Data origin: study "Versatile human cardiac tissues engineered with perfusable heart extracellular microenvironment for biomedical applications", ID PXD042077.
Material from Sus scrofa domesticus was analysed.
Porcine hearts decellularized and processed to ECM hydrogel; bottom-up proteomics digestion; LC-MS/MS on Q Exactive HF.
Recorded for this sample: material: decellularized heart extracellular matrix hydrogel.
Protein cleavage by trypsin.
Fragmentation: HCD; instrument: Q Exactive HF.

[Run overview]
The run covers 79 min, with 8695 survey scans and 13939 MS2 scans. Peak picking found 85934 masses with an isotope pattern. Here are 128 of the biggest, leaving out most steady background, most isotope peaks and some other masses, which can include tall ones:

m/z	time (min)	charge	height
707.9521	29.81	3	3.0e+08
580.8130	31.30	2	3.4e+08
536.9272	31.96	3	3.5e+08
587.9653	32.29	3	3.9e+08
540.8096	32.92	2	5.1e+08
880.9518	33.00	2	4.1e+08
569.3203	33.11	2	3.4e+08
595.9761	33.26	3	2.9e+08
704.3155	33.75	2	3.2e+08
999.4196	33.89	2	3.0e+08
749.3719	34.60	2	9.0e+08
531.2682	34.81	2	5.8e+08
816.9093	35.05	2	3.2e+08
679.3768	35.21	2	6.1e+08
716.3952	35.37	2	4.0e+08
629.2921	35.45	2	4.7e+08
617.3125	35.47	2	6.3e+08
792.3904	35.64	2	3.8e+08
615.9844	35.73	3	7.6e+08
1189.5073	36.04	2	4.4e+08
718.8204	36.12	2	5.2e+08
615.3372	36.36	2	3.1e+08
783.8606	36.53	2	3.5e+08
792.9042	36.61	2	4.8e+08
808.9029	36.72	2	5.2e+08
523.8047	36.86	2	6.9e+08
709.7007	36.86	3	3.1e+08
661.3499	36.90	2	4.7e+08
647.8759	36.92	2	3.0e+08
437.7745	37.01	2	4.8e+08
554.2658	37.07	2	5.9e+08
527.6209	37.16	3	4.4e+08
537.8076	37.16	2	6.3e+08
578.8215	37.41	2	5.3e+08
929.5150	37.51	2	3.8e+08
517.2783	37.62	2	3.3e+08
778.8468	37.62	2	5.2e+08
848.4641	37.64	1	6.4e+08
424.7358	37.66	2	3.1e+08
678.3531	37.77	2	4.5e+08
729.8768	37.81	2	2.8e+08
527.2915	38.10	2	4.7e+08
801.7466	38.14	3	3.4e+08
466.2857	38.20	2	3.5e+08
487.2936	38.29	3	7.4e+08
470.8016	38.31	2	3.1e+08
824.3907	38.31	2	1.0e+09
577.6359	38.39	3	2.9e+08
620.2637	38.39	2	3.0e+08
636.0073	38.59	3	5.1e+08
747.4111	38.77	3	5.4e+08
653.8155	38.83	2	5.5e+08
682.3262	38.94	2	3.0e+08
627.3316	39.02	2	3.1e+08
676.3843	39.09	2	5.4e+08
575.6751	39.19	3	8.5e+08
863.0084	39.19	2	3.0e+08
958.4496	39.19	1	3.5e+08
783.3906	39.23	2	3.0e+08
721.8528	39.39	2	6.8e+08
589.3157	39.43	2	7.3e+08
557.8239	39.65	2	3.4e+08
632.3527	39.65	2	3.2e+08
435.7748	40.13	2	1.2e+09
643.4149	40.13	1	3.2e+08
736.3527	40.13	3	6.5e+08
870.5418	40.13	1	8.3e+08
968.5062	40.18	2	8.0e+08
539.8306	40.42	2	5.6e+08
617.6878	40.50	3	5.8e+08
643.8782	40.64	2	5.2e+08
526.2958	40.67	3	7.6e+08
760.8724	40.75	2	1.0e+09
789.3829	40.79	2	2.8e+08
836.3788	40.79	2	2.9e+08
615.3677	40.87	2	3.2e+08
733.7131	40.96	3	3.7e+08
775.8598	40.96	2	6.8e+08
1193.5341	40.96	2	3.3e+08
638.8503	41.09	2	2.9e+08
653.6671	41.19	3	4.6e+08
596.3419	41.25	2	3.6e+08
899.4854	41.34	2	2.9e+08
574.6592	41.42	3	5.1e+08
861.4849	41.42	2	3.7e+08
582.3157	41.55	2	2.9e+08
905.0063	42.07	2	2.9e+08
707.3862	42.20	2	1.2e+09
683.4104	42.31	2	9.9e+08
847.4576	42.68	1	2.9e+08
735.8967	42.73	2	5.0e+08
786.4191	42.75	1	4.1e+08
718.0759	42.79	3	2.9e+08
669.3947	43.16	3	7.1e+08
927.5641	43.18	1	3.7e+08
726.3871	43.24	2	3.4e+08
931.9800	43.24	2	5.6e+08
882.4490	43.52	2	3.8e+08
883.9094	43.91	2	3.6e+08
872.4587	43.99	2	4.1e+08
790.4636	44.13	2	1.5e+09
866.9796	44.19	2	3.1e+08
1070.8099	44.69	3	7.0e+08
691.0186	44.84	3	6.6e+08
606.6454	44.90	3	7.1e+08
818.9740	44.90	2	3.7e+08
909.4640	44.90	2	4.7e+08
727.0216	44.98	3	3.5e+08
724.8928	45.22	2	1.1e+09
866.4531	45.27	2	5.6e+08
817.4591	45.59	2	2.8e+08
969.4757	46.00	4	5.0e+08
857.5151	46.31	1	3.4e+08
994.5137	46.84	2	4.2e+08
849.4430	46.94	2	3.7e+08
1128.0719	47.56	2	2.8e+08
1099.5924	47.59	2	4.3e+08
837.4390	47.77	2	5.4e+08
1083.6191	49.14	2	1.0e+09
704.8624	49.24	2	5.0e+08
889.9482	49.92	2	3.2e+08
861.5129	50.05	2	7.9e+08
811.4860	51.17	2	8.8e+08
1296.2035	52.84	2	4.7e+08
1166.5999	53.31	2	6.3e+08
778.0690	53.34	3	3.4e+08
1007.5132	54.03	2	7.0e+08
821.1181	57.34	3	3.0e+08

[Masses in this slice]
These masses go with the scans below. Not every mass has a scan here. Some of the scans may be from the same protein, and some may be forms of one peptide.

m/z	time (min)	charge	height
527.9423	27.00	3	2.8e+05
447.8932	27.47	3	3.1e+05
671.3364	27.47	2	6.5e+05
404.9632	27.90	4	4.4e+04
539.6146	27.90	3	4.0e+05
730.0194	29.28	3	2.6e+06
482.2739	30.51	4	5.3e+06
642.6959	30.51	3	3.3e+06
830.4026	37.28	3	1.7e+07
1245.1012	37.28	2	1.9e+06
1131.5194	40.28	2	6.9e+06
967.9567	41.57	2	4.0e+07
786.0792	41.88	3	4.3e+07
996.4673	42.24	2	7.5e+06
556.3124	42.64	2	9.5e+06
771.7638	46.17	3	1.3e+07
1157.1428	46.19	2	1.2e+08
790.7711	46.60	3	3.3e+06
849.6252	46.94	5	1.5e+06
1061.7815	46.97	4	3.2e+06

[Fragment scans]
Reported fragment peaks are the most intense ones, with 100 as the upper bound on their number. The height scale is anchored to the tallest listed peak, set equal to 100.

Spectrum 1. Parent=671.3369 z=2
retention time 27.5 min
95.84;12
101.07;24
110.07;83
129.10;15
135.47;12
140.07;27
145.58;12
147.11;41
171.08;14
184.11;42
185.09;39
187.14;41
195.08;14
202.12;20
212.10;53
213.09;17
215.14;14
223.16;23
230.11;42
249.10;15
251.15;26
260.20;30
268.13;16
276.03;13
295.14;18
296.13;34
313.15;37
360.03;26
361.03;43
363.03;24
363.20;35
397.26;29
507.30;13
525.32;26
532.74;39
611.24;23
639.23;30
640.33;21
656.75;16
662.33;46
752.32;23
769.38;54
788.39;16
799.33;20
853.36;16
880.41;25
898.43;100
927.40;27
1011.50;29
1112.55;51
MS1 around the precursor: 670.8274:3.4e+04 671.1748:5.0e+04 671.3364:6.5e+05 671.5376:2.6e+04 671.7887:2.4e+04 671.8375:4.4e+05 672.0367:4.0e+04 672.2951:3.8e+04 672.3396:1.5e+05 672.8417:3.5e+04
ID: QTTIEEDQHIK
Estimated probability: 0.99
What each peak is: a1 (101.07), imm H (110.07), y1-H2O (129.10), y1 (147.11), internal TI-CO (187.14), a2 (202.12), b2-H2O (212.10), b2-NH3 (213.09), internal TI (215.14), internal HI-CO (223.16), b2 (230.11), internal HI (251.15), y2 (260.20), b3-H2O (313.15), y3 (397.26), y4-H2O (507.30), y4 (525.32), b9-H2O²⁺ (532.74), y5 (640.33), precursor-H2O²⁺ (662.33), y6 (769.38), b7-H2O (799.33), y7-H2O (880.41), y7 (898.43), b8-H2O (927.40), y8 (1011.50), y9 (1112.55)

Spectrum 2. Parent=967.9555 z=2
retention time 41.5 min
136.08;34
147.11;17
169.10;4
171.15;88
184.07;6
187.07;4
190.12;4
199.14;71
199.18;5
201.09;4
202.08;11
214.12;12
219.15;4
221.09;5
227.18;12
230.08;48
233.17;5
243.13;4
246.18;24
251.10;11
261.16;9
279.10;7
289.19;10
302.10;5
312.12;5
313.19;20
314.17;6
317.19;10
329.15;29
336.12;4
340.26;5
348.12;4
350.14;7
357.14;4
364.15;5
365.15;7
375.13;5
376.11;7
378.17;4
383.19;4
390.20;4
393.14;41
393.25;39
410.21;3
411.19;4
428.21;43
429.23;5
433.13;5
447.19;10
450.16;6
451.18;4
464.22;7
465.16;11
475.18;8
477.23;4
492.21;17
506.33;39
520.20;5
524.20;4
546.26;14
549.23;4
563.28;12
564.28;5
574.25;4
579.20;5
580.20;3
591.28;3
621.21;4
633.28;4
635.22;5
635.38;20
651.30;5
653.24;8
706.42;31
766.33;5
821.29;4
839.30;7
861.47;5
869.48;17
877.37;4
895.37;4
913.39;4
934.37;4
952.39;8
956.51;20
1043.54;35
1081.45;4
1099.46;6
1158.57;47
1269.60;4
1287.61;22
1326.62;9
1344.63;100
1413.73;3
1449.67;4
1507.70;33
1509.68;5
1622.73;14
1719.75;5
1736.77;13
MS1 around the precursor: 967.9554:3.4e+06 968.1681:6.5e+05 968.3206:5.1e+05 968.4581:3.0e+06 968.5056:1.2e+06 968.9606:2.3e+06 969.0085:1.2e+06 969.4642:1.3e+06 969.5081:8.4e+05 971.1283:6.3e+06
ID: VVNDYGEDSSYAELFVK
Estimated probability: 0.99
What each peak is: imm Y (136.08), y1 (147.11), a2 (171.15), internal GE (187.07), b2 (199.14), internal AE (201.09), internal ND-CO (202.08), internal VN (214.12), internal YG (221.09), internal ND (230.08), internal LF-CO (233.17), internal EL (243.13), y2 (246.18), internal SY (251.10), internal LF (261.16), internal DY (279.10), internal GED (302.10), b3 (313.19), internal VND (329.15), internal DYG (336.12), internal YGE (350.14), internal YAE (364.15), internal ELF (390.20), internal NDY (393.14), y3 (393.25), b4-H2O (410.21), b4-NH3 (411.19), b4 (428.21), internal NDYG (450.16), internal DYGE (465.16), internal YAEL (477.23), internal VNDY (492.21), y4 (506.33), a5 (563.28), b5-NH3 (574.25), b5 (591.28), y5 (635.38), y6 (706.42), y7 (869.48), y8 (956.51), y9 (1043.54), y10 (1158.57), y11-H2O (1269.60), y11 (1287.61), y12-H2O (1326.62), y12 (1344.63), y13 (1507.70), y14 (1622.73), y15-NH3 (1719.75), y15 (1736.77)

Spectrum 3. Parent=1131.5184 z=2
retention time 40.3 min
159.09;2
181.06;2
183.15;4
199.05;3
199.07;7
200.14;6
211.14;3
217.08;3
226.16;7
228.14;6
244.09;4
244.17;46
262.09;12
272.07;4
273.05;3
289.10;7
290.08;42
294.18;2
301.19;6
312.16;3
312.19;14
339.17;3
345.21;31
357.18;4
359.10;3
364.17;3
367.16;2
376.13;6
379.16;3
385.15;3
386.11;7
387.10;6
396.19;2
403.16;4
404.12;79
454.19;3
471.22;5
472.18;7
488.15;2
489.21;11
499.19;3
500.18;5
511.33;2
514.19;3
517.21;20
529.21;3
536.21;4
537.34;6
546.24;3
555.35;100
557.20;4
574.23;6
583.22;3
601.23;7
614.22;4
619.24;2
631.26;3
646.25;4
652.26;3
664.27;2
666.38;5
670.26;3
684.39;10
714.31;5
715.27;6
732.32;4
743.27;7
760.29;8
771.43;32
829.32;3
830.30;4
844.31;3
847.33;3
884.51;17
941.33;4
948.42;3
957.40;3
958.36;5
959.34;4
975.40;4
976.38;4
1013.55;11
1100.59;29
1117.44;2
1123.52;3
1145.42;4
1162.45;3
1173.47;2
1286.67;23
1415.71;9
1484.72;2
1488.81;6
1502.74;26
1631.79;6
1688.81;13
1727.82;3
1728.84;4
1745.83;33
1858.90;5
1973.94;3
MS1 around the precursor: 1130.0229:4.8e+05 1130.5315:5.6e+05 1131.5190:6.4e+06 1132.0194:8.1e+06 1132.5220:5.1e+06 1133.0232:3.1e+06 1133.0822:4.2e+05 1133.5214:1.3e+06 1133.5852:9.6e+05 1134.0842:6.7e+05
ID: C(+57.02)ENLGGESEWSEISEPITPK
Estimated probability: 0.99
What each peak is: imm W (159.09), internal PI-CO (183.15), internal ES-H2O (199.07), internal NL-CO (200.14), internal PI (211.14), internal ES (217.08), y2-H2O (226.16), internal NL (228.14), internal EN (244.09), y2 (244.17), a2 (262.09), b2-H2O (272.07), b2 (290.08), internal PIT-H2O (294.18), internal PIT (312.19), internal ENL-H2O (339.17), y3 (345.21), internal ENL (357.18), a3 (376.13), b3-H2O (386.11), b3-NH3 (387.10), internal SEW (403.16), b3 (404.12), a4 (489.21), b4-H2O (499.19), b4-NH3 (500.18), b4 (517.21), y5-H2O (537.34), y5 (555.35), b5-NH3 (557.20), b5 (574.23), b6-NH3 (614.22), b6 (631.26), y6-H2O (666.38), y6 (684.39), b7-NH3 (743.27), b7 (760.29), y7 (771.43), b8-NH3 (830.30), b8 (847.33), y8 (884.51), b9-H2O (958.36), b9-NH3 (959.34), b9 (976.38), y9 (1013.55), y10 (1100.59), b10-NH3 (1145.42), b10 (1162.45), y11 (1286.67), y12 (1415.71), y13-H2O (1484.72), y13 (1502.74), y14 (1631.79), y15 (1688.81), y16-H2O (1727.82), y16-H2O 13C (1728.84), y16 (1745.83), y17 (1858.90)

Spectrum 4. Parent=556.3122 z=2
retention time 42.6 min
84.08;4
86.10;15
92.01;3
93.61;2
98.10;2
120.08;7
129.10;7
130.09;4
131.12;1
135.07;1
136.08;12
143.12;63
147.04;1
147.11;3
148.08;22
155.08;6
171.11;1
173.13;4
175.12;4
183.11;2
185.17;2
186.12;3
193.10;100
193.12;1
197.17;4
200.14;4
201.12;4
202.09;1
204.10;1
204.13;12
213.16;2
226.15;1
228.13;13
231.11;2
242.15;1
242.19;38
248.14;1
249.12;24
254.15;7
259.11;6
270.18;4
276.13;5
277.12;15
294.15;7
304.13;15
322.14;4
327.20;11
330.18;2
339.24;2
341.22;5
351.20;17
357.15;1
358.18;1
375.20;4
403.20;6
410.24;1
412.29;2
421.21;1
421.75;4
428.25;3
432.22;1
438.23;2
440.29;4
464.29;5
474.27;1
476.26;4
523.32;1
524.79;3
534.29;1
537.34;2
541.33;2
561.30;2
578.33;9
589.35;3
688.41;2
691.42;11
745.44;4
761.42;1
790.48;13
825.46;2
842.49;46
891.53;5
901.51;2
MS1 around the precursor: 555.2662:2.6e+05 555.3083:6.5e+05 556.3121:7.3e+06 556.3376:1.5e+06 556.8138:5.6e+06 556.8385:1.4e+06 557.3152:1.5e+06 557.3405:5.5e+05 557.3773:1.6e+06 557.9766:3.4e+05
ID: (+57.02)-YTVINLFGK
Estimated probability: 0.90
What each peak is: imm K-NH3 (84.08), imm L/I (86.10), imm F (120.08), y1-H2O (129.10), y1-NH3 (130.09), imm Y (136.08), y1 (147.11), y2-H2O (186.12), a1 (193.10), y2 (204.13), a2 (294.15), b2-H2O (304.13), b2 (322.14), internal VIN (327.20), internal INL (341.22), y3 (351.20), internal NLF (375.20), b3-H2O (403.20), b3 (421.21), internal TVIN (428.25), internal NLFG (432.22), internal VINL (440.29), y4 (464.29), b4 (534.29), y5-NH3 (561.30), y5 (578.33), y6 (691.42), b6 (761.42), y7 (790.48), y8 (891.53)

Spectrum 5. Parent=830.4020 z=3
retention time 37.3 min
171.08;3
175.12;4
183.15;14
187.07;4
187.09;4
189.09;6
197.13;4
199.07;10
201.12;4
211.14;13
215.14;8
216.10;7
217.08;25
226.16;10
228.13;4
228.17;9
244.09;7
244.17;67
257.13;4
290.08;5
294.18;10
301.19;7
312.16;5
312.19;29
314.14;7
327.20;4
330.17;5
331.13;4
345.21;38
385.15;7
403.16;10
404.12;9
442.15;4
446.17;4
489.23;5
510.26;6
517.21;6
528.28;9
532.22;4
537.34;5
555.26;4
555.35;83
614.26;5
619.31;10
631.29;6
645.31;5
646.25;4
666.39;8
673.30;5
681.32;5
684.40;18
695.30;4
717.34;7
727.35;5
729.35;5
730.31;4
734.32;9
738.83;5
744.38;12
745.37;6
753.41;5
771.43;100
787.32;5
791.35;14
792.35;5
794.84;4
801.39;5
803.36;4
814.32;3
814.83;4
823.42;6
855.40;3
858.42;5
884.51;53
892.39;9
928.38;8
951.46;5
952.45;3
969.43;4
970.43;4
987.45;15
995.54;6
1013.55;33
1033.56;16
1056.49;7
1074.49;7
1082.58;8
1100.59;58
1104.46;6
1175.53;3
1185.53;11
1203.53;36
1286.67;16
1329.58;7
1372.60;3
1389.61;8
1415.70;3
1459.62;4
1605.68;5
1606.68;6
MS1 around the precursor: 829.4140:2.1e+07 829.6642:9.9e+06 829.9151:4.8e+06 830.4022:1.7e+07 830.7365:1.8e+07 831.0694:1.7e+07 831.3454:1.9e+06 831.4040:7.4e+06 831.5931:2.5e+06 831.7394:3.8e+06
Compared with scan 3, this peptide measures about 227.16 Da heavier. Shared peaks include that scan's y5, y6, y7, y8, y9, y10, y11 and y12. Shifted by that mass: scan 3's b3 to 631.29 (b5 here), b4 to 744.38 (b6 here), b5 to 801.39 (b7 here), b6 to 858.42 (b8 here), b7 to 987.45 (b9 here).
ID: VKC(+57.02)ENLGGESEWSEISEPITPK
Estimated probability: 0.99
What each peak is: internal GE (187.07), internal ES-CO (189.09), internal IT-H2O (197.13), internal ES-H2O (199.07), internal IS (201.12), b2-NH3 (211.14), internal IT (215.14), internal EN-CO (216.10), internal ES (217.08), y2-H2O (226.16), internal NL (228.13), b2 (228.17), internal EN (244.09), y2 (244.17), internal C(+57.02)E (290.08), internal PIT-H2O (294.18), internal SEI-H2O (312.16), internal PIT (312.19), internal SEP (314.14), y3-H2O (327.20), internal SEI (330.17), internal GGES (331.13), y3 (345.21), internal SEW (403.16), internal C(+57.02)EN (404.12), internal KC(+57.02)EN (532.22), y5-H2O (537.34), y5 (555.35), b5-NH3 (614.26), b5 (631.29), y6-H2O (666.39), y6 (684.40), b12²⁺ (695.30), b6-NH3 (727.35), b13-NH3²⁺ (730.31), b13²⁺ (738.83), b6 (744.38), y7-H2O (753.41), y7 (771.43), b14-NH3²⁺ (794.84), b7 (801.39), b8 (858.42), y8 (884.51), b9-NH3 (970.43), b9 (987.45), y9-H2O (995.54), y9 (1013.55), b10-H2O (1056.49), b10 (1074.49), y10-H2O (1082.58), y10 (1100.59), a11 (1175.53), b11-H2O (1185.53), b11 (1203.53), y11 (1286.67), b12-NH3 (1372.60), b12 (1389.61), y12 (1415.70), b13-NH3 (1459.62), b14 (1605.68), b14 13C (1606.68)

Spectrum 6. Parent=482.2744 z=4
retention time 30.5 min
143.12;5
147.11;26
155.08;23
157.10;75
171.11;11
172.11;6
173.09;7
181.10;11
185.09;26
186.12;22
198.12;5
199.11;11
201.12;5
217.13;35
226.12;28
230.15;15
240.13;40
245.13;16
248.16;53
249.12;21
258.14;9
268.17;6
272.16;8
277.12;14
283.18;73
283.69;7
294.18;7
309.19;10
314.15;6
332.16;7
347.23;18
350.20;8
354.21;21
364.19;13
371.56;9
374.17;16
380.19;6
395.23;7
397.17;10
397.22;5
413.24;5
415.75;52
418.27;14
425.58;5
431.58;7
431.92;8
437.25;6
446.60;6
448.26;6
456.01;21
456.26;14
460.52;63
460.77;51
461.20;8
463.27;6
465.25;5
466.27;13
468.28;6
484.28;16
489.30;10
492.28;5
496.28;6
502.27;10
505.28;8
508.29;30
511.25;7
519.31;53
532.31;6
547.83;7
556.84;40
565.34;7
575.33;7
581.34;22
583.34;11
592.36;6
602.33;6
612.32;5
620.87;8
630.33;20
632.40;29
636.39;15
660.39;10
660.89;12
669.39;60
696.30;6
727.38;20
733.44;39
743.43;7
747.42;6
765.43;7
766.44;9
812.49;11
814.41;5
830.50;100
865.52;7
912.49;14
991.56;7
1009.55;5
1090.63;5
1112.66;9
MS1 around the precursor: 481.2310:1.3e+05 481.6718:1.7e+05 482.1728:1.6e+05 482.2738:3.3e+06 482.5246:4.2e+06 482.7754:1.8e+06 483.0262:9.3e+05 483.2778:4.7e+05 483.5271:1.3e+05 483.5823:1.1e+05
ID: SPFEKPGAPGKPTITAVTK
Estimated probability: 0.99
What each peak is: internal AV-CO (143.12), y1 (147.11), internal PG (155.08), a2 (157.10), internal AV (171.11), internal TA (173.09), internal PT-H2O (181.10), b2 (185.09), internal GK (186.12), internal PT (199.11), y4-NH3²⁺ (201.12), internal PF-CO (217.13), internal PGA (226.12), y2-H2O (230.15), internal EK-H2O (240.13), internal PF (245.13), y2 (248.16), internal FE-CO (249.12), internal EK (258.14), internal TAV (272.16), internal FE (277.12), internal KPG (283.18), b3-H2O (314.15), b3 (332.16), y3 (347.23), internal KPGA (354.21), y11³⁺ (371.56), internal PFE (374.17), internal PGAPG (380.19), internal PTIT (413.24), y8²⁺ (415.75), y4 (418.27), y14³⁺ (446.60), y18⁴⁺ (460.52), y18⁴⁺ 13C (460.77), b4 (461.20), internal PTITA (484.28), y15³⁺ (489.30), internal PFEK (502.27), internal PGAPGK (508.29), y5 (519.31), y16³⁺ (532.31), y11-H2O²⁺ (547.83), y11²⁺ (556.84), y17³⁺ (581.34), internal PTITAV (583.34), y12²⁺ (592.36), y13²⁺ (620.87), y6 (632.40), y14-H2O²⁺ (660.39), y14-H2O²⁺ 13C (660.89), y14²⁺ (669.39), y7 (733.44), y8-H2O (812.49), b8 (814.41), y8 (830.50), y11 (1112.66)

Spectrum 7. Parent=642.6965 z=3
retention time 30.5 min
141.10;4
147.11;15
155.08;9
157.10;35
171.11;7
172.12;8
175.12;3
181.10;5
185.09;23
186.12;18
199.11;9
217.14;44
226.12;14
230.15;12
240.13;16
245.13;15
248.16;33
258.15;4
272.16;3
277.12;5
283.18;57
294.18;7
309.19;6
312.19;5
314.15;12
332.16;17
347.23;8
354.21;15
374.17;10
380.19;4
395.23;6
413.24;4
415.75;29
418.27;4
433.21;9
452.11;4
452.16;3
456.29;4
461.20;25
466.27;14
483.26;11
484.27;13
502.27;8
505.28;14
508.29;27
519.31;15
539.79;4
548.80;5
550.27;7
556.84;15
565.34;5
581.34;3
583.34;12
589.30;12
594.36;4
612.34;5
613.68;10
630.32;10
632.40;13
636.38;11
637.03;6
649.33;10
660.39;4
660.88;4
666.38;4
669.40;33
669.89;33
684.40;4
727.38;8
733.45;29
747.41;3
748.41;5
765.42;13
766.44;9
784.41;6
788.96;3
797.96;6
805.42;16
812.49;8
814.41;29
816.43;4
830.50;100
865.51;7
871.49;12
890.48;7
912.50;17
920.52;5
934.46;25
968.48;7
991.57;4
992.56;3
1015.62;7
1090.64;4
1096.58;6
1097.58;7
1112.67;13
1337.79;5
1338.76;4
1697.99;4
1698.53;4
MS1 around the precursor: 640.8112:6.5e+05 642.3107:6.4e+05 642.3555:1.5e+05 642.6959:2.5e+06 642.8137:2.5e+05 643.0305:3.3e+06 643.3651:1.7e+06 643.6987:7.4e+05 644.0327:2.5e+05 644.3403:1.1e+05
The same neutral mass as scan 6, at another charge and at about the same time. The peaks in common include scan 6's y5, y6, y7, y8, y8²⁺, y11, y11²⁺ and y14²⁺.
ID: SPFEKPGAPGKPTITAVTK
Estimated probability: 0.99
What each peak is: y1 (147.11), internal PG (155.08), a2 (157.10), internal AV (171.11), internal PT-H2O (181.10), b2 (185.09), internal GK (186.12), internal PT (199.11), internal PGA (226.12), y2-H2O (230.15), internal EK-H2O (240.13), internal PF (245.13), y2 (248.16), internal EK (258.15), internal TAV (272.16), internal FE (277.12), internal KPG (283.18), internal PTI-H2O (294.18), internal PTI (312.19), b3-H2O (314.15), b3 (332.16), y3 (347.23), internal KPGA (354.21), internal PFE (374.17), internal PGAPG (380.19), y8²⁺ (415.75), y4 (418.27), a4 (433.21), b4 (461.20), internal PTITA (484.27), internal PFEK (502.27), internal PGAPGK (508.29), y5 (519.31), b11-H2O²⁺ (539.79), b11²⁺ (548.80), y11²⁺ (556.84), y12-H2O²⁺ (583.34), b5 (589.30), internal PGKPTI (594.36), y18³⁺ (613.68), y6 (632.40), precursor-NH3³⁺ (637.03), y14-H2O²⁺ (660.39), y14-NH3²⁺ (660.88), y14²⁺ (669.40), y14²⁺ 13C (669.89), y7 (733.45), y16-H2O²⁺ (788.96), y16²⁺ (797.96), y8-H2O (812.49), b8 (814.41), y8 (830.50), y17²⁺ (871.49), b18²⁺ (890.48), b10 (968.48), y10 (1015.62), b11 (1096.58), b11 13C (1097.58), y11 (1112.67), y14 (1337.79)

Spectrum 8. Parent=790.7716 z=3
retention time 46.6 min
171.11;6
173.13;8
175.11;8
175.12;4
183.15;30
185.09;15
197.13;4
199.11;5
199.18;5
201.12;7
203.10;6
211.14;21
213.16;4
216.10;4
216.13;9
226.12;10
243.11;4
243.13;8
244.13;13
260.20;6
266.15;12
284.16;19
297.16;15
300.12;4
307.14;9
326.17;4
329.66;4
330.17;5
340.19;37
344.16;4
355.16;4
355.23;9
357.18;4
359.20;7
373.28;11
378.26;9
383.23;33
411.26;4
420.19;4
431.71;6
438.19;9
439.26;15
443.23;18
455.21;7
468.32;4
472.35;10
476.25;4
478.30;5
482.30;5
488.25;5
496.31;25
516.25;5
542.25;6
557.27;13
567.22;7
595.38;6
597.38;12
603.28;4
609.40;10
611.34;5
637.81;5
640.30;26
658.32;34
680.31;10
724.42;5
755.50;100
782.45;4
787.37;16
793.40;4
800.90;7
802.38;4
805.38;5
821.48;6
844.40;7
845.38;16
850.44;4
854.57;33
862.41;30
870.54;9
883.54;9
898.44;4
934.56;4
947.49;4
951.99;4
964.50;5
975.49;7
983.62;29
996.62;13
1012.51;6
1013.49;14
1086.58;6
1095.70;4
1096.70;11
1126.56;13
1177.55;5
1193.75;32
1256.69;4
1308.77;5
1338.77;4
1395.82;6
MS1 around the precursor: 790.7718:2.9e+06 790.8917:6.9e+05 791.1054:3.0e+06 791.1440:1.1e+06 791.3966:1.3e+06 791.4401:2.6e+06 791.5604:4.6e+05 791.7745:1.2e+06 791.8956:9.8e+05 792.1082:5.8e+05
ID: (+57.02)-VSAQNTFGISDPLEVPSVVIIK
Estimated probability: 0.70
Other contenders: none of these [0.30]
What each peak is: internal GI (171.11), internal IS-CO (173.13), internal PL-CO (183.15), internal PS (185.09), internal VP (197.13), internal IS (201.12), internal PL (211.14), internal VI (213.16), internal NT (216.10), a2 (216.13), b2-H2O (226.12), internal QN (243.11), internal LE (243.13), b2 (244.13), y2 (260.20), internal VPS-H2O (266.15), internal VPS (284.16), b3-H2O (297.16), internal SDP (300.12), internal DPL (326.17), internal PLE (340.19), internal QNT (344.16), y3 (373.28), y7²⁺ (378.26), internal VPSV (383.23), internal NTFG (420.19), internal PLEV (439.26), b4 (443.23), internal DPLE (455.21), y4 (472.35), internal PSVVI (496.31), b5 (557.27), y11²⁺ (597.38), internal PSVVII (609.40), b6-H2O (640.30), b6 (658.32), y7 (755.50), b7-H2O (787.37), b7 (805.38), b8-H2O (844.40), b8-NH3 (845.38), y8 (854.57), b8 (862.41), a9 (947.49), b9 (975.49), y9 (983.62), y10 (1096.70), b11 (1177.55), y11 (1193.75), y12 (1308.77), y13 (1395.82)

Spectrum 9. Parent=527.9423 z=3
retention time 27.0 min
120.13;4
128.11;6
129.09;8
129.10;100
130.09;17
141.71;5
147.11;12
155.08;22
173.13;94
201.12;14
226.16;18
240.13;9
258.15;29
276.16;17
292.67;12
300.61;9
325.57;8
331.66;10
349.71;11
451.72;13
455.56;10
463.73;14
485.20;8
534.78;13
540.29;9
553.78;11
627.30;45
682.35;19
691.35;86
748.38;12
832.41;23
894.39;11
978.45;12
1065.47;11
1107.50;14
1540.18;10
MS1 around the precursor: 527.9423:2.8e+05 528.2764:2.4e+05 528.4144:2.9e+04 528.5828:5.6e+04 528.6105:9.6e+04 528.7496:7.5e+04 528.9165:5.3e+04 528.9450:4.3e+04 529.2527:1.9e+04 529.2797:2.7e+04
ID: TVKGEYRLETEEK
Estimated probability: 0.90
What each peak is: y1-H2O (129.10), y1-NH3 (130.09), y1 (147.11), a2 (173.13), b2 (201.12), b5²⁺ (258.15), y2 (276.16), y10²⁺ (627.30), y11-H2O²⁺ (682.35), y11²⁺ (691.35), y6 (748.38)

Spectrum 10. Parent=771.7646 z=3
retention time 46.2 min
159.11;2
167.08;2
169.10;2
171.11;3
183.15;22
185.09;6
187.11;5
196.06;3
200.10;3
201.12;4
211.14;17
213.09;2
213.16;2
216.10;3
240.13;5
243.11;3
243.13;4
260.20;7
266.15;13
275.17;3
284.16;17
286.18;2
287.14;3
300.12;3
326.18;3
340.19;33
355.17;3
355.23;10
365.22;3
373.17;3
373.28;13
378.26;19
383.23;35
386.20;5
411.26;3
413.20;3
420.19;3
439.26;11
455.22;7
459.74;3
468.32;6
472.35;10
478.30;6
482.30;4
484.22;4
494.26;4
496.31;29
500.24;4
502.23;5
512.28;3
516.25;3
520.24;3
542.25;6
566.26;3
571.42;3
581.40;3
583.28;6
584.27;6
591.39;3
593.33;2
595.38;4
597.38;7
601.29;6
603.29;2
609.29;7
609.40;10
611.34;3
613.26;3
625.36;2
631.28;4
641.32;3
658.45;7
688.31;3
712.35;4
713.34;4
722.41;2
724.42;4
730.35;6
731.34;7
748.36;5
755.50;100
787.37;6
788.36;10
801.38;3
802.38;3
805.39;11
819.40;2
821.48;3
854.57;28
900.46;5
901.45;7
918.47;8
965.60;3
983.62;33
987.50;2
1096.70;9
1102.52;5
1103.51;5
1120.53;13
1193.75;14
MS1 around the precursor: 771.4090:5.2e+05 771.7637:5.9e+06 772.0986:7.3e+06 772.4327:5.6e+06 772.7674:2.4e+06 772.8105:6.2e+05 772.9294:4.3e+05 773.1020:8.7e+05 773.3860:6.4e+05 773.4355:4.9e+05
ID: VSAQNTFGISDPLEVPSVVIIK
Estimated probability: 0.99
What each peak is: a2 (159.11), internal PS-H2O (167.08), b2-H2O (169.10), internal GI (171.11), internal PL-CO (183.15), internal PS (185.09), b2 (187.11), internal AQ (200.10), internal IS (201.12), internal PL (211.14), internal DP (213.09), internal VI (213.16), internal NT (216.10), b3-H2O (240.13), internal QN (243.11), internal LE (243.13), y2 (260.20), internal VPS-H2O (266.15), internal VPS (284.16), internal SVV (286.18), internal SAQ (287.14), internal SDP (300.12), internal PLE (340.19), internal GISD (373.17), y3 (373.28), y7²⁺ (378.26), internal VPSV (383.23), b4 (386.20), internal ISDP (413.20), internal NTFG (420.19), internal PLEV (439.26), internal DPLE (455.22), y4 (472.35), internal PSVVI (496.31), b5 (500.24), y5 (571.42), b6-H2O (583.28), y11²⁺ (597.38), b6 (601.29), internal PSVVII (609.40), y6 (658.45), b7-H2O (730.35), b7 (748.36), y7 (755.50), b8-H2O (787.37), b8-NH3 (788.36), b8 (805.39), y8 (854.57), b9-H2O (900.46), b9-NH3 (901.45), b9 (918.47), y9-H2O (965.60), y9 (983.62), b10-H2O (987.50), y10 (1096.70), b11-H2O (1102.52), b11-NH3 (1103.51), b11 (1120.53), y11 (1193.75)

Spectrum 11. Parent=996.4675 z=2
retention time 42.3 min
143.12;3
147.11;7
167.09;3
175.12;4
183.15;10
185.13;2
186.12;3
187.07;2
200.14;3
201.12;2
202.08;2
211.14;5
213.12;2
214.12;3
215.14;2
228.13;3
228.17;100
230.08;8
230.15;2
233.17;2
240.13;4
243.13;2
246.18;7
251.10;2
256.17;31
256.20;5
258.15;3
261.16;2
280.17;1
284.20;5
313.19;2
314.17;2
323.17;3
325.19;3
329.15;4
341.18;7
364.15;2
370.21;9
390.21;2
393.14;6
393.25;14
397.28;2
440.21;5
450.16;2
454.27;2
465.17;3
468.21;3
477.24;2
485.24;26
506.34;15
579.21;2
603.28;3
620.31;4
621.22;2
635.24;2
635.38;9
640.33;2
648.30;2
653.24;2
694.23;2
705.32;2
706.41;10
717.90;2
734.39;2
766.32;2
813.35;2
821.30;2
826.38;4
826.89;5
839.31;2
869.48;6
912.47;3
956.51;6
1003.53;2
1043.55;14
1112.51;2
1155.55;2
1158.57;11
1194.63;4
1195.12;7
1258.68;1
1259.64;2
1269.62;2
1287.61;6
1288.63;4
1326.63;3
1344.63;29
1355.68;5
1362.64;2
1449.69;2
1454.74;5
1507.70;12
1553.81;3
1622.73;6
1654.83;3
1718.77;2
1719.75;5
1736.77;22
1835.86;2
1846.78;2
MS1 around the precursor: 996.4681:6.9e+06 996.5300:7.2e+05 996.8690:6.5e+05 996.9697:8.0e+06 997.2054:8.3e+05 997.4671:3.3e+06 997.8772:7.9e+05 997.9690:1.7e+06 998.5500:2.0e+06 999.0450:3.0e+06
Relative to scan 2, this peptide measures about 57.02 Da heavier. Shared peaks include that scan's y8, y9, y10, y11, y12, y13, y14 and y15. Shifted by that mass: that scan's b2 to 256.17, b3 to 370.21, b4 to 485.24, b5 to 648.30.
ID: (+57.02)-VVNDYGEDSSYAELFVK
Estimated probability: 0.50
Other contenders: none of these [0.50]
What each peak is: y1 (147.11), internal VN-CO (186.12), internal GE (187.07), internal ND-CO (202.08), internal VN (214.12), internal EL-CO (215.14), a2 (228.17), internal ND (230.08), internal LF-CO (233.17), internal EL (243.13), y2 (246.18), internal SY (251.10), b2 (256.17), internal LF (261.16), internal AEL (314.17), internal VND (329.15), internal YAE (364.15), b3 (370.21), internal ELF (390.21), internal NDY (393.14), y3 (393.25), internal NDYG (450.16), internal DYGE (465.17), b4-NH3 (468.21), internal YAEL (477.24), b4 (485.24), y4 (506.34), a5 (620.31), y5 (635.38), b5 (648.30), b6 (705.32), y6 (706.41), y7 (869.48), y8 (956.51), y9 (1043.55), y10 (1158.57), y11 (1287.61), y12-H2O (1326.63), y12 (1344.63), y13 (1507.70), y14 (1622.73), y15-H2O (1718.77), y15-NH3 (1719.75), y15 (1736.77)

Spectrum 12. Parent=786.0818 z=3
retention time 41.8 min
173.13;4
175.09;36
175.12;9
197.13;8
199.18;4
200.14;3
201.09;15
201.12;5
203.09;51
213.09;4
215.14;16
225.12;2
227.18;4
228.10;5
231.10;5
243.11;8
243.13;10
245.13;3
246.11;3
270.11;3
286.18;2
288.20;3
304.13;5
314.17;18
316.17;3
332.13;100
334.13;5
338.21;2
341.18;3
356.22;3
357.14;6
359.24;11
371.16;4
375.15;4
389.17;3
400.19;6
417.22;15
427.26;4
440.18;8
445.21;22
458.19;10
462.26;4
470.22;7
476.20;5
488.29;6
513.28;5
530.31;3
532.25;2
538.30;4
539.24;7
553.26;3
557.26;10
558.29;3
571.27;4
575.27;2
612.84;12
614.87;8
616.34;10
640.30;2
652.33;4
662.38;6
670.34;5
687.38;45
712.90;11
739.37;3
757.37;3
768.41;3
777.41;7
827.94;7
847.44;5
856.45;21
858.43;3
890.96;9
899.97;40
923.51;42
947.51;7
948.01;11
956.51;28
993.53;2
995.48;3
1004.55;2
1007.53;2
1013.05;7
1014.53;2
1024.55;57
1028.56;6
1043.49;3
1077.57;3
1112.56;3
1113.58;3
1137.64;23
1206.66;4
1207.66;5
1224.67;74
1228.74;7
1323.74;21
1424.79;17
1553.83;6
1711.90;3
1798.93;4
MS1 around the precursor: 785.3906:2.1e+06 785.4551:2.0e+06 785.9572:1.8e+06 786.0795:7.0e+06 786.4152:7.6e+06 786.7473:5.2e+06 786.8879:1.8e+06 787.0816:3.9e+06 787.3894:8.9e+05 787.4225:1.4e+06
ID: MAEILSGTETVSLTHVAQEALR
Estimated probability: 0.99
What each peak is: internal LS-CO (173.13), a2 (175.09), y1 (175.12), internal LT-H2O (197.13), internal IL-CO (199.18), internal AE (201.09), internal LS (201.12), b2 (203.09), internal TE-H2O (213.09), internal LT (215.14), internal EI-H2O (225.12), internal IL (227.18), internal SGT-H2O (228.10), internal TE (231.10), internal EI (243.13), internal SGT (246.11), y2 (288.20), a3 (304.13), internal AEI (314.17), b3 (332.13), internal EIL-H2O (338.21), internal EIL (356.22), y3 (359.24), internal SGTE (375.15), internal GTET (389.17), a4 (417.22), internal AEIL (427.26), b4 (445.21), y8²⁺ (462.26), y11²⁺ (612.84), y5 (616.34), y12²⁺ (662.38), y6 (687.38), y13²⁺ (712.90), y14-H2O²⁺ (768.41), y14²⁺ (777.41), y15²⁺ (827.94), y16-H2O²⁺ (847.44), y16²⁺ (856.45), y17-H2O²⁺ (890.96), y17²⁺ (899.97), y8 (923.51), y18-H2O²⁺ (947.51), y18-NH3²⁺ (948.01), y18²⁺ (956.51), y9-NH3 (1007.53), y19²⁺ (1013.05), y9 (1024.55), y20²⁺ (1077.57), y10 (1137.64), y11-H2O (1206.66), y11-H2O 13C (1207.66), y11 (1224.67), y12 (1323.74), y13 (1424.79), y14 (1553.83), y16 (1711.90), y17 (1798.93)

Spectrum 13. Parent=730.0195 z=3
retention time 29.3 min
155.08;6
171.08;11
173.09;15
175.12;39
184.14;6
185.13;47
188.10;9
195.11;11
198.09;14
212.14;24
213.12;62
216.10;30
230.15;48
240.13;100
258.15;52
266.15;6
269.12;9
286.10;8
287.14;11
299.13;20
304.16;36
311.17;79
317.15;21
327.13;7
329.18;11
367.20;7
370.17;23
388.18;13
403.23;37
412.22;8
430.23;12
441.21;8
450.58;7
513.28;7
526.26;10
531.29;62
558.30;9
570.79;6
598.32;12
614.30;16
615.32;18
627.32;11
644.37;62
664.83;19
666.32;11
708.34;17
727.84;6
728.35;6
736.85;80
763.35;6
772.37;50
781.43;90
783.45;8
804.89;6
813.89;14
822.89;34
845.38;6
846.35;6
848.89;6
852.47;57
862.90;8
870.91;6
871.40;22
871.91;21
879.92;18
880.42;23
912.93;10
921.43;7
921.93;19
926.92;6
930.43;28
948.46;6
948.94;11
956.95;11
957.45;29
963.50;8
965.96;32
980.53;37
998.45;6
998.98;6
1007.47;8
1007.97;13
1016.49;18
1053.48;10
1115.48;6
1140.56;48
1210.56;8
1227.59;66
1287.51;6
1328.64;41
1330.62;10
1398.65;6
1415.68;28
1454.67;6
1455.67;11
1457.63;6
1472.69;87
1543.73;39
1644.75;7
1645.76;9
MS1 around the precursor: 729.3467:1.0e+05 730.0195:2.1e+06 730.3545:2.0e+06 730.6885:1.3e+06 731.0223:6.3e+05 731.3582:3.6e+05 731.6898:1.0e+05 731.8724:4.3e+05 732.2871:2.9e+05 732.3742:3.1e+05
ID: (+57.02)-VTATNTAGSTSC(+57.02)QAHLQVER
Estimated probability: 0.80
Other contenders: none of these [0.20]
What each peak is: internal TA-H2O (155.08), internal TA (173.09), y1 (175.12), internal TN-CO (188.10), internal TN-H2O (198.09), internal TN (216.10), a2 (230.15), b2-H2O (240.13), b2 (258.15), y4²⁺ (266.15), y2-NH3 (287.14), internal TNT-H2O (299.13), y2 (304.16), b3-H2O (311.17), internal TNT (317.15), b3 (329.18), internal TATN (388.18), y3 (403.23), b4-H2O (412.22), b4 (430.23), y4-H2O (513.28), b5-H2O (526.26), y4 (531.29), y9²⁺ (570.79), y10²⁺ (614.30), b6-H2O (627.32), y5 (644.37), y11²⁺ (664.83), y12²⁺ (708.34), y13-H2O²⁺ (727.84), y13-H2O²⁺ 13C (728.35), y13²⁺ (736.85), y14²⁺ (772.37), y6 (781.43), y15-H2O²⁺ (813.89), y15²⁺ (822.89), y7 (852.47), y16-H2O²⁺ (870.91), y16-NH3²⁺ (871.40), y16²⁺ (879.92), y16²⁺ 13C (880.42), y17-H2O²⁺ (921.43), y17-NH3²⁺ (921.93), y17²⁺ (930.43), y18-H2O²⁺ (956.95), y18-NH3²⁺ (957.45), y8-NH3 (963.50), y18²⁺ (965.96), y8 (980.53), b19-H2O²⁺ (998.45), b19²⁺ (1007.47), y19-NH3²⁺ (1007.97), y19²⁺ (1016.49), y9 (1140.56), y10-NH3 (1210.56), y10 (1227.59), y11 (1328.64), y12-NH3 (1398.65), y12 (1415.68), y13-H2O (1454.67), y13-NH3 (1455.67), y13 (1472.69), y14 (1543.73)

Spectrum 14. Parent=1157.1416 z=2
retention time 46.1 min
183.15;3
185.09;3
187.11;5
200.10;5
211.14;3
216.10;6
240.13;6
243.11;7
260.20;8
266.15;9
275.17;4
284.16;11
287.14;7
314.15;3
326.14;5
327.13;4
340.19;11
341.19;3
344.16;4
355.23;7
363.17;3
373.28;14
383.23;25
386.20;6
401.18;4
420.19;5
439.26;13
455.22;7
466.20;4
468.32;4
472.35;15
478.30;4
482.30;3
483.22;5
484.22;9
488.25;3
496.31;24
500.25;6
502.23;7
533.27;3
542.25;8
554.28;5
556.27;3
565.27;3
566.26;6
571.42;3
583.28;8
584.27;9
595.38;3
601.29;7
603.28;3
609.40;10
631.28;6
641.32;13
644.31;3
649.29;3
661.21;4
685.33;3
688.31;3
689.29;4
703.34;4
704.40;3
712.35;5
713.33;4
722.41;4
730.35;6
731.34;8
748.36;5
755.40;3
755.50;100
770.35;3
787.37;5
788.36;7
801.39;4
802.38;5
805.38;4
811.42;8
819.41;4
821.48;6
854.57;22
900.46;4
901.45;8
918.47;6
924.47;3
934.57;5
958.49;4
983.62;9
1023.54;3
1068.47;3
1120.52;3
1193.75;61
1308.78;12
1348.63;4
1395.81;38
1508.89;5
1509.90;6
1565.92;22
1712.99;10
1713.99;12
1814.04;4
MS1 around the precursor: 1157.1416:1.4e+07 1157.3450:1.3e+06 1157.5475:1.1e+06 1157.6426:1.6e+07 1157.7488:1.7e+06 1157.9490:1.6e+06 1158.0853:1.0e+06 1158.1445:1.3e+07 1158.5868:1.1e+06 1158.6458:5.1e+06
The same neutral mass as scan 10, at another charge and at about the same time. The peaks in common include scan 10's y2, y3, y4, y5, y7, y8, y9 and y11.
ID: VSAQNTFGISDPLEVPSVVIIK
Estimated probability: 0.99
What each peak is: internal PL-CO (183.15), internal PS (185.09), b2 (187.11), internal AQ (200.10), internal PL (211.14), internal NT (216.10), b3-H2O (240.13), internal QN (243.11), y2 (260.20), internal VPS-H2O (266.15), internal VPS (284.16), internal SAQ (287.14), internal AQN (314.15), internal QNT-H2O (326.14), internal PLE (340.19), internal QNT (344.16), internal NTF (363.17), y3 (373.28), internal VPSV (383.23), b4 (386.20), internal SAQN (401.18), internal NTFG (420.19), internal PLEV (439.26), y4 (472.35), b5-NH3 (483.22), internal PSVVI (496.31), b5 (500.25), y5 (571.42), b6-H2O (583.28), b6-NH3 (584.27), b6 (601.29), internal PSVVII (609.40), b7-H2O (730.35), b7-NH3 (731.34), b7 (748.36), y7 (755.50), b8-NH3 (788.36), b8 (805.38), y8 (854.57), b9-H2O (900.46), b9-NH3 (901.45), b9 (918.47), y9 (983.62), b11 (1120.52), y11 (1193.75), y12 (1308.78), y13 (1395.81), y14 (1508.89), y14 13C (1509.90), y15 (1565.92), y16 (1712.99), y16 13C (1713.99), y17 (1814.04)

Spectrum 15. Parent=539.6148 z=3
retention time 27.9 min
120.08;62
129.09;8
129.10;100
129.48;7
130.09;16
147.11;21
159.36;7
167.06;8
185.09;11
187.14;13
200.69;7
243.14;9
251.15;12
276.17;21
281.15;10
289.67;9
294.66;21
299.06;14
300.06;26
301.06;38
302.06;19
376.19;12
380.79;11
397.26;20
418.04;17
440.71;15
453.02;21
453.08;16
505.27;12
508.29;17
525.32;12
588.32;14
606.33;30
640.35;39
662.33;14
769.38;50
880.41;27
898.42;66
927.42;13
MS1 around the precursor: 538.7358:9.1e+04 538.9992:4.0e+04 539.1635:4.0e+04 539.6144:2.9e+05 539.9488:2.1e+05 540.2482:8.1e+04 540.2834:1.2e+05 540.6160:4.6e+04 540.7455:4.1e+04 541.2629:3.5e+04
Compared with scan 1, the neutral mass is about 275.16 Da heavier. Shared peaks include that scan's y1, y3, y4, y5, y6 and y7. Shifted by that mass: that scan's b2 to 505.27 (b4 here).
ID: FKQTTIEEDQHIK
Estimated probability: 0.99
What each peak is: imm F (120.08), y1-H2O (129.10), y1-NH3 (130.09), y1 (147.11), internal IE (243.14), internal HI (251.15), b2 (276.17), b5-H2O²⁺ (294.66), y6-H2O²⁺ (376.19), y3 (397.26), y7-H2O²⁺ (440.71), b4 (505.27), y4-NH3 (508.29), y4 (525.32), b5-H2O (588.32), b5 (606.33), y5 (640.35), y11-H2O²⁺ (662.33), y6 (769.38), y7-H2O (880.41), y7 (898.42)

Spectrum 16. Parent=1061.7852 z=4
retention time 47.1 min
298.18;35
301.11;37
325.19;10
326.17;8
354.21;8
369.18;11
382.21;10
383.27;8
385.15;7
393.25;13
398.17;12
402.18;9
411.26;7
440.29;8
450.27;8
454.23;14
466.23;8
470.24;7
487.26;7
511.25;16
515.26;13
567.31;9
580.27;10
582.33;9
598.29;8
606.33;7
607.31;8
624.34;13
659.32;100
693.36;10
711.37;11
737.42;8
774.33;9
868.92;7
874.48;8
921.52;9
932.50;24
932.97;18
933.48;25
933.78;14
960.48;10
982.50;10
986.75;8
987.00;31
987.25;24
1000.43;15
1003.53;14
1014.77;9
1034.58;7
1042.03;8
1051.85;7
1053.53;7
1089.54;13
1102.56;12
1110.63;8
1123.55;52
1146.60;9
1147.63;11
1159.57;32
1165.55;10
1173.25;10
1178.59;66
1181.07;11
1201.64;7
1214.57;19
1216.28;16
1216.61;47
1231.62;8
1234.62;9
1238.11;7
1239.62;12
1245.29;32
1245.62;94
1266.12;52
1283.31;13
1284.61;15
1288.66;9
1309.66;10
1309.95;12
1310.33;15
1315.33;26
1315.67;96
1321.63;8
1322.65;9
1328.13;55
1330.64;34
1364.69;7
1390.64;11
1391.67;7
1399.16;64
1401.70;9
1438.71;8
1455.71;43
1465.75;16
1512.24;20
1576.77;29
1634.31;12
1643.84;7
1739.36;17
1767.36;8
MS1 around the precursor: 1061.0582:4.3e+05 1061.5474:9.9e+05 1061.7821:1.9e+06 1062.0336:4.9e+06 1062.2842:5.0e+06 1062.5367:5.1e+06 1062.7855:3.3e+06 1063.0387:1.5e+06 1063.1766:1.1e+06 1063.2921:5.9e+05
ID: DGQPLSLGPNIEIIHEGLDYYALHIRDTLPEDTGYYR
Estimated probability: 0.99
What each peak is: internal PLS (298.18), b3 (301.11), internal PNI (325.19), internal LGPN (382.21), b4 (398.17), internal PLSL (411.26), internal PNIE (454.23), b5 (511.25), internal PNIEI (567.31), b6-H2O (580.27), b6 (598.29), y5 (659.32), b7-H2O (693.36), b7 (711.37), y6 (774.33), b18-H2O²⁺ (933.48), y16²⁺ (960.48), y34⁴⁺ (986.75), y34⁴⁺ 13C (987.00), y34⁴⁺ 13C2 (987.25), y8 (1000.43), y17²⁺ (1042.03), y18²⁺ (1123.55), y29³⁺ (1159.57), y30³⁺ (1178.59), y19²⁺ (1181.07), y10 (1214.57), y31³⁺ (1216.28), y31³⁺ 13C (1216.61), y32³⁺ (1245.29), y32³⁺ 13C (1245.62), y21²⁺ (1266.12), y34³⁺ (1315.33), y34³⁺ 13C (1315.67), y22-H2O²⁺ (1321.63), y22²⁺ (1330.64), y23-NH3²⁺ (1390.64), y23²⁺ (1399.16), y24²⁺ (1455.71), y25²⁺ (1512.24), y26²⁺ (1576.77), y30²⁺ (1767.36)

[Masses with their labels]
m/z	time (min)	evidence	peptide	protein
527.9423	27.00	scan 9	TVKGEYRLETEEK	Titin (A0A8D0P1X1)
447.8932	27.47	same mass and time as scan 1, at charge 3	QTTIEEDQHIK	Titin (A0A8D0P1X1)
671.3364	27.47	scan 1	QTTIEEDQHIK	Titin (A0A8D0P1X1)
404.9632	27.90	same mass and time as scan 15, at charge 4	FKQTTIEEDQHIK	Titin (A0A8D0P1X1)
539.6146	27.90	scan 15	FKQTTIEEDQHIK	Titin (A0A8D0P1X1)
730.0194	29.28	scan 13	(+57.02)-VTATNTAGSTSC(+57.02)QAHLQVER (uncertain)	Titin (A0A8D0P1X1), if the peptide is right
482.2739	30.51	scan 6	SPFEKPGAPGKPTITAVTK	Titin (A0A8D0P1X1)
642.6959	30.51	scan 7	SPFEKPGAPGKPTITAVTK	Titin (A0A8D0P1X1)
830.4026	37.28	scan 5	VKC(+57.02)ENLGGESEWSEISEPITPK	Titin (A0A8D0P1X1)
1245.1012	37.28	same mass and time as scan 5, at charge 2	VKC(+57.02)ENLGGESEWSEISEPITPK	Titin (A0A8D0P1X1)
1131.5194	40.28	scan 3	C(+57.02)ENLGGESEWSEISEPITPK	Titin (A0A8D0P1X1)
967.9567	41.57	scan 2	VVNDYGEDSSYAELFVK	Titin (A0A8D0P1X1)
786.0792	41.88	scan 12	MAEILSGTETVSLTHVAQEALR	Titin (A0A8D0P1X1)
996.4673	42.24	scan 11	(+57.02)-VVNDYGEDSSYAELFVK (uncertain)	Titin (A0A8D0P1X1), if the peptide is right
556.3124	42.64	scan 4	(+57.02)-YTVINLFGK	Titin (A0A8D0P1X1)
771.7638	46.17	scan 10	VSAQNTFGISDPLEVPSVVIIK	Titin (A0A8D0P1X1)
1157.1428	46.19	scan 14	VSAQNTFGISDPLEVPSVVIIK	Titin (A0A8D0P1X1)
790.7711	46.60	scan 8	(+57.02)-VSAQNTFGISDPLEVPSVVIIK (uncertain)	Titin (A0A8D0P1X1), if the peptide is right
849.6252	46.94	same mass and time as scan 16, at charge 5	DGQPLSLGPNIEIIHEGLDYYALHIRDTLPEDTGYYR	Titin (A0A8D0P1X1)
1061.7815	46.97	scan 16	DGQPLSLGPNIEIIHEGLDYYALHIRDTLPEDTGYYR	Titin (A0A8D0P1X1)

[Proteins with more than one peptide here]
- Scans 1, 2, 3, 4, 5, 6, 7, 9, 10, 12, 14, 15 and 16: 11 peptides of Titin (A0A8D0P1X1). These scans cover residues 24406-24446, 24507-24528, 24787-24795, 25251-25267, 25439-25475, 25523-25544, 25558-25570 and 25588-25600 of its 27034 residues. Scans 8, 11 and 13 may belong here too.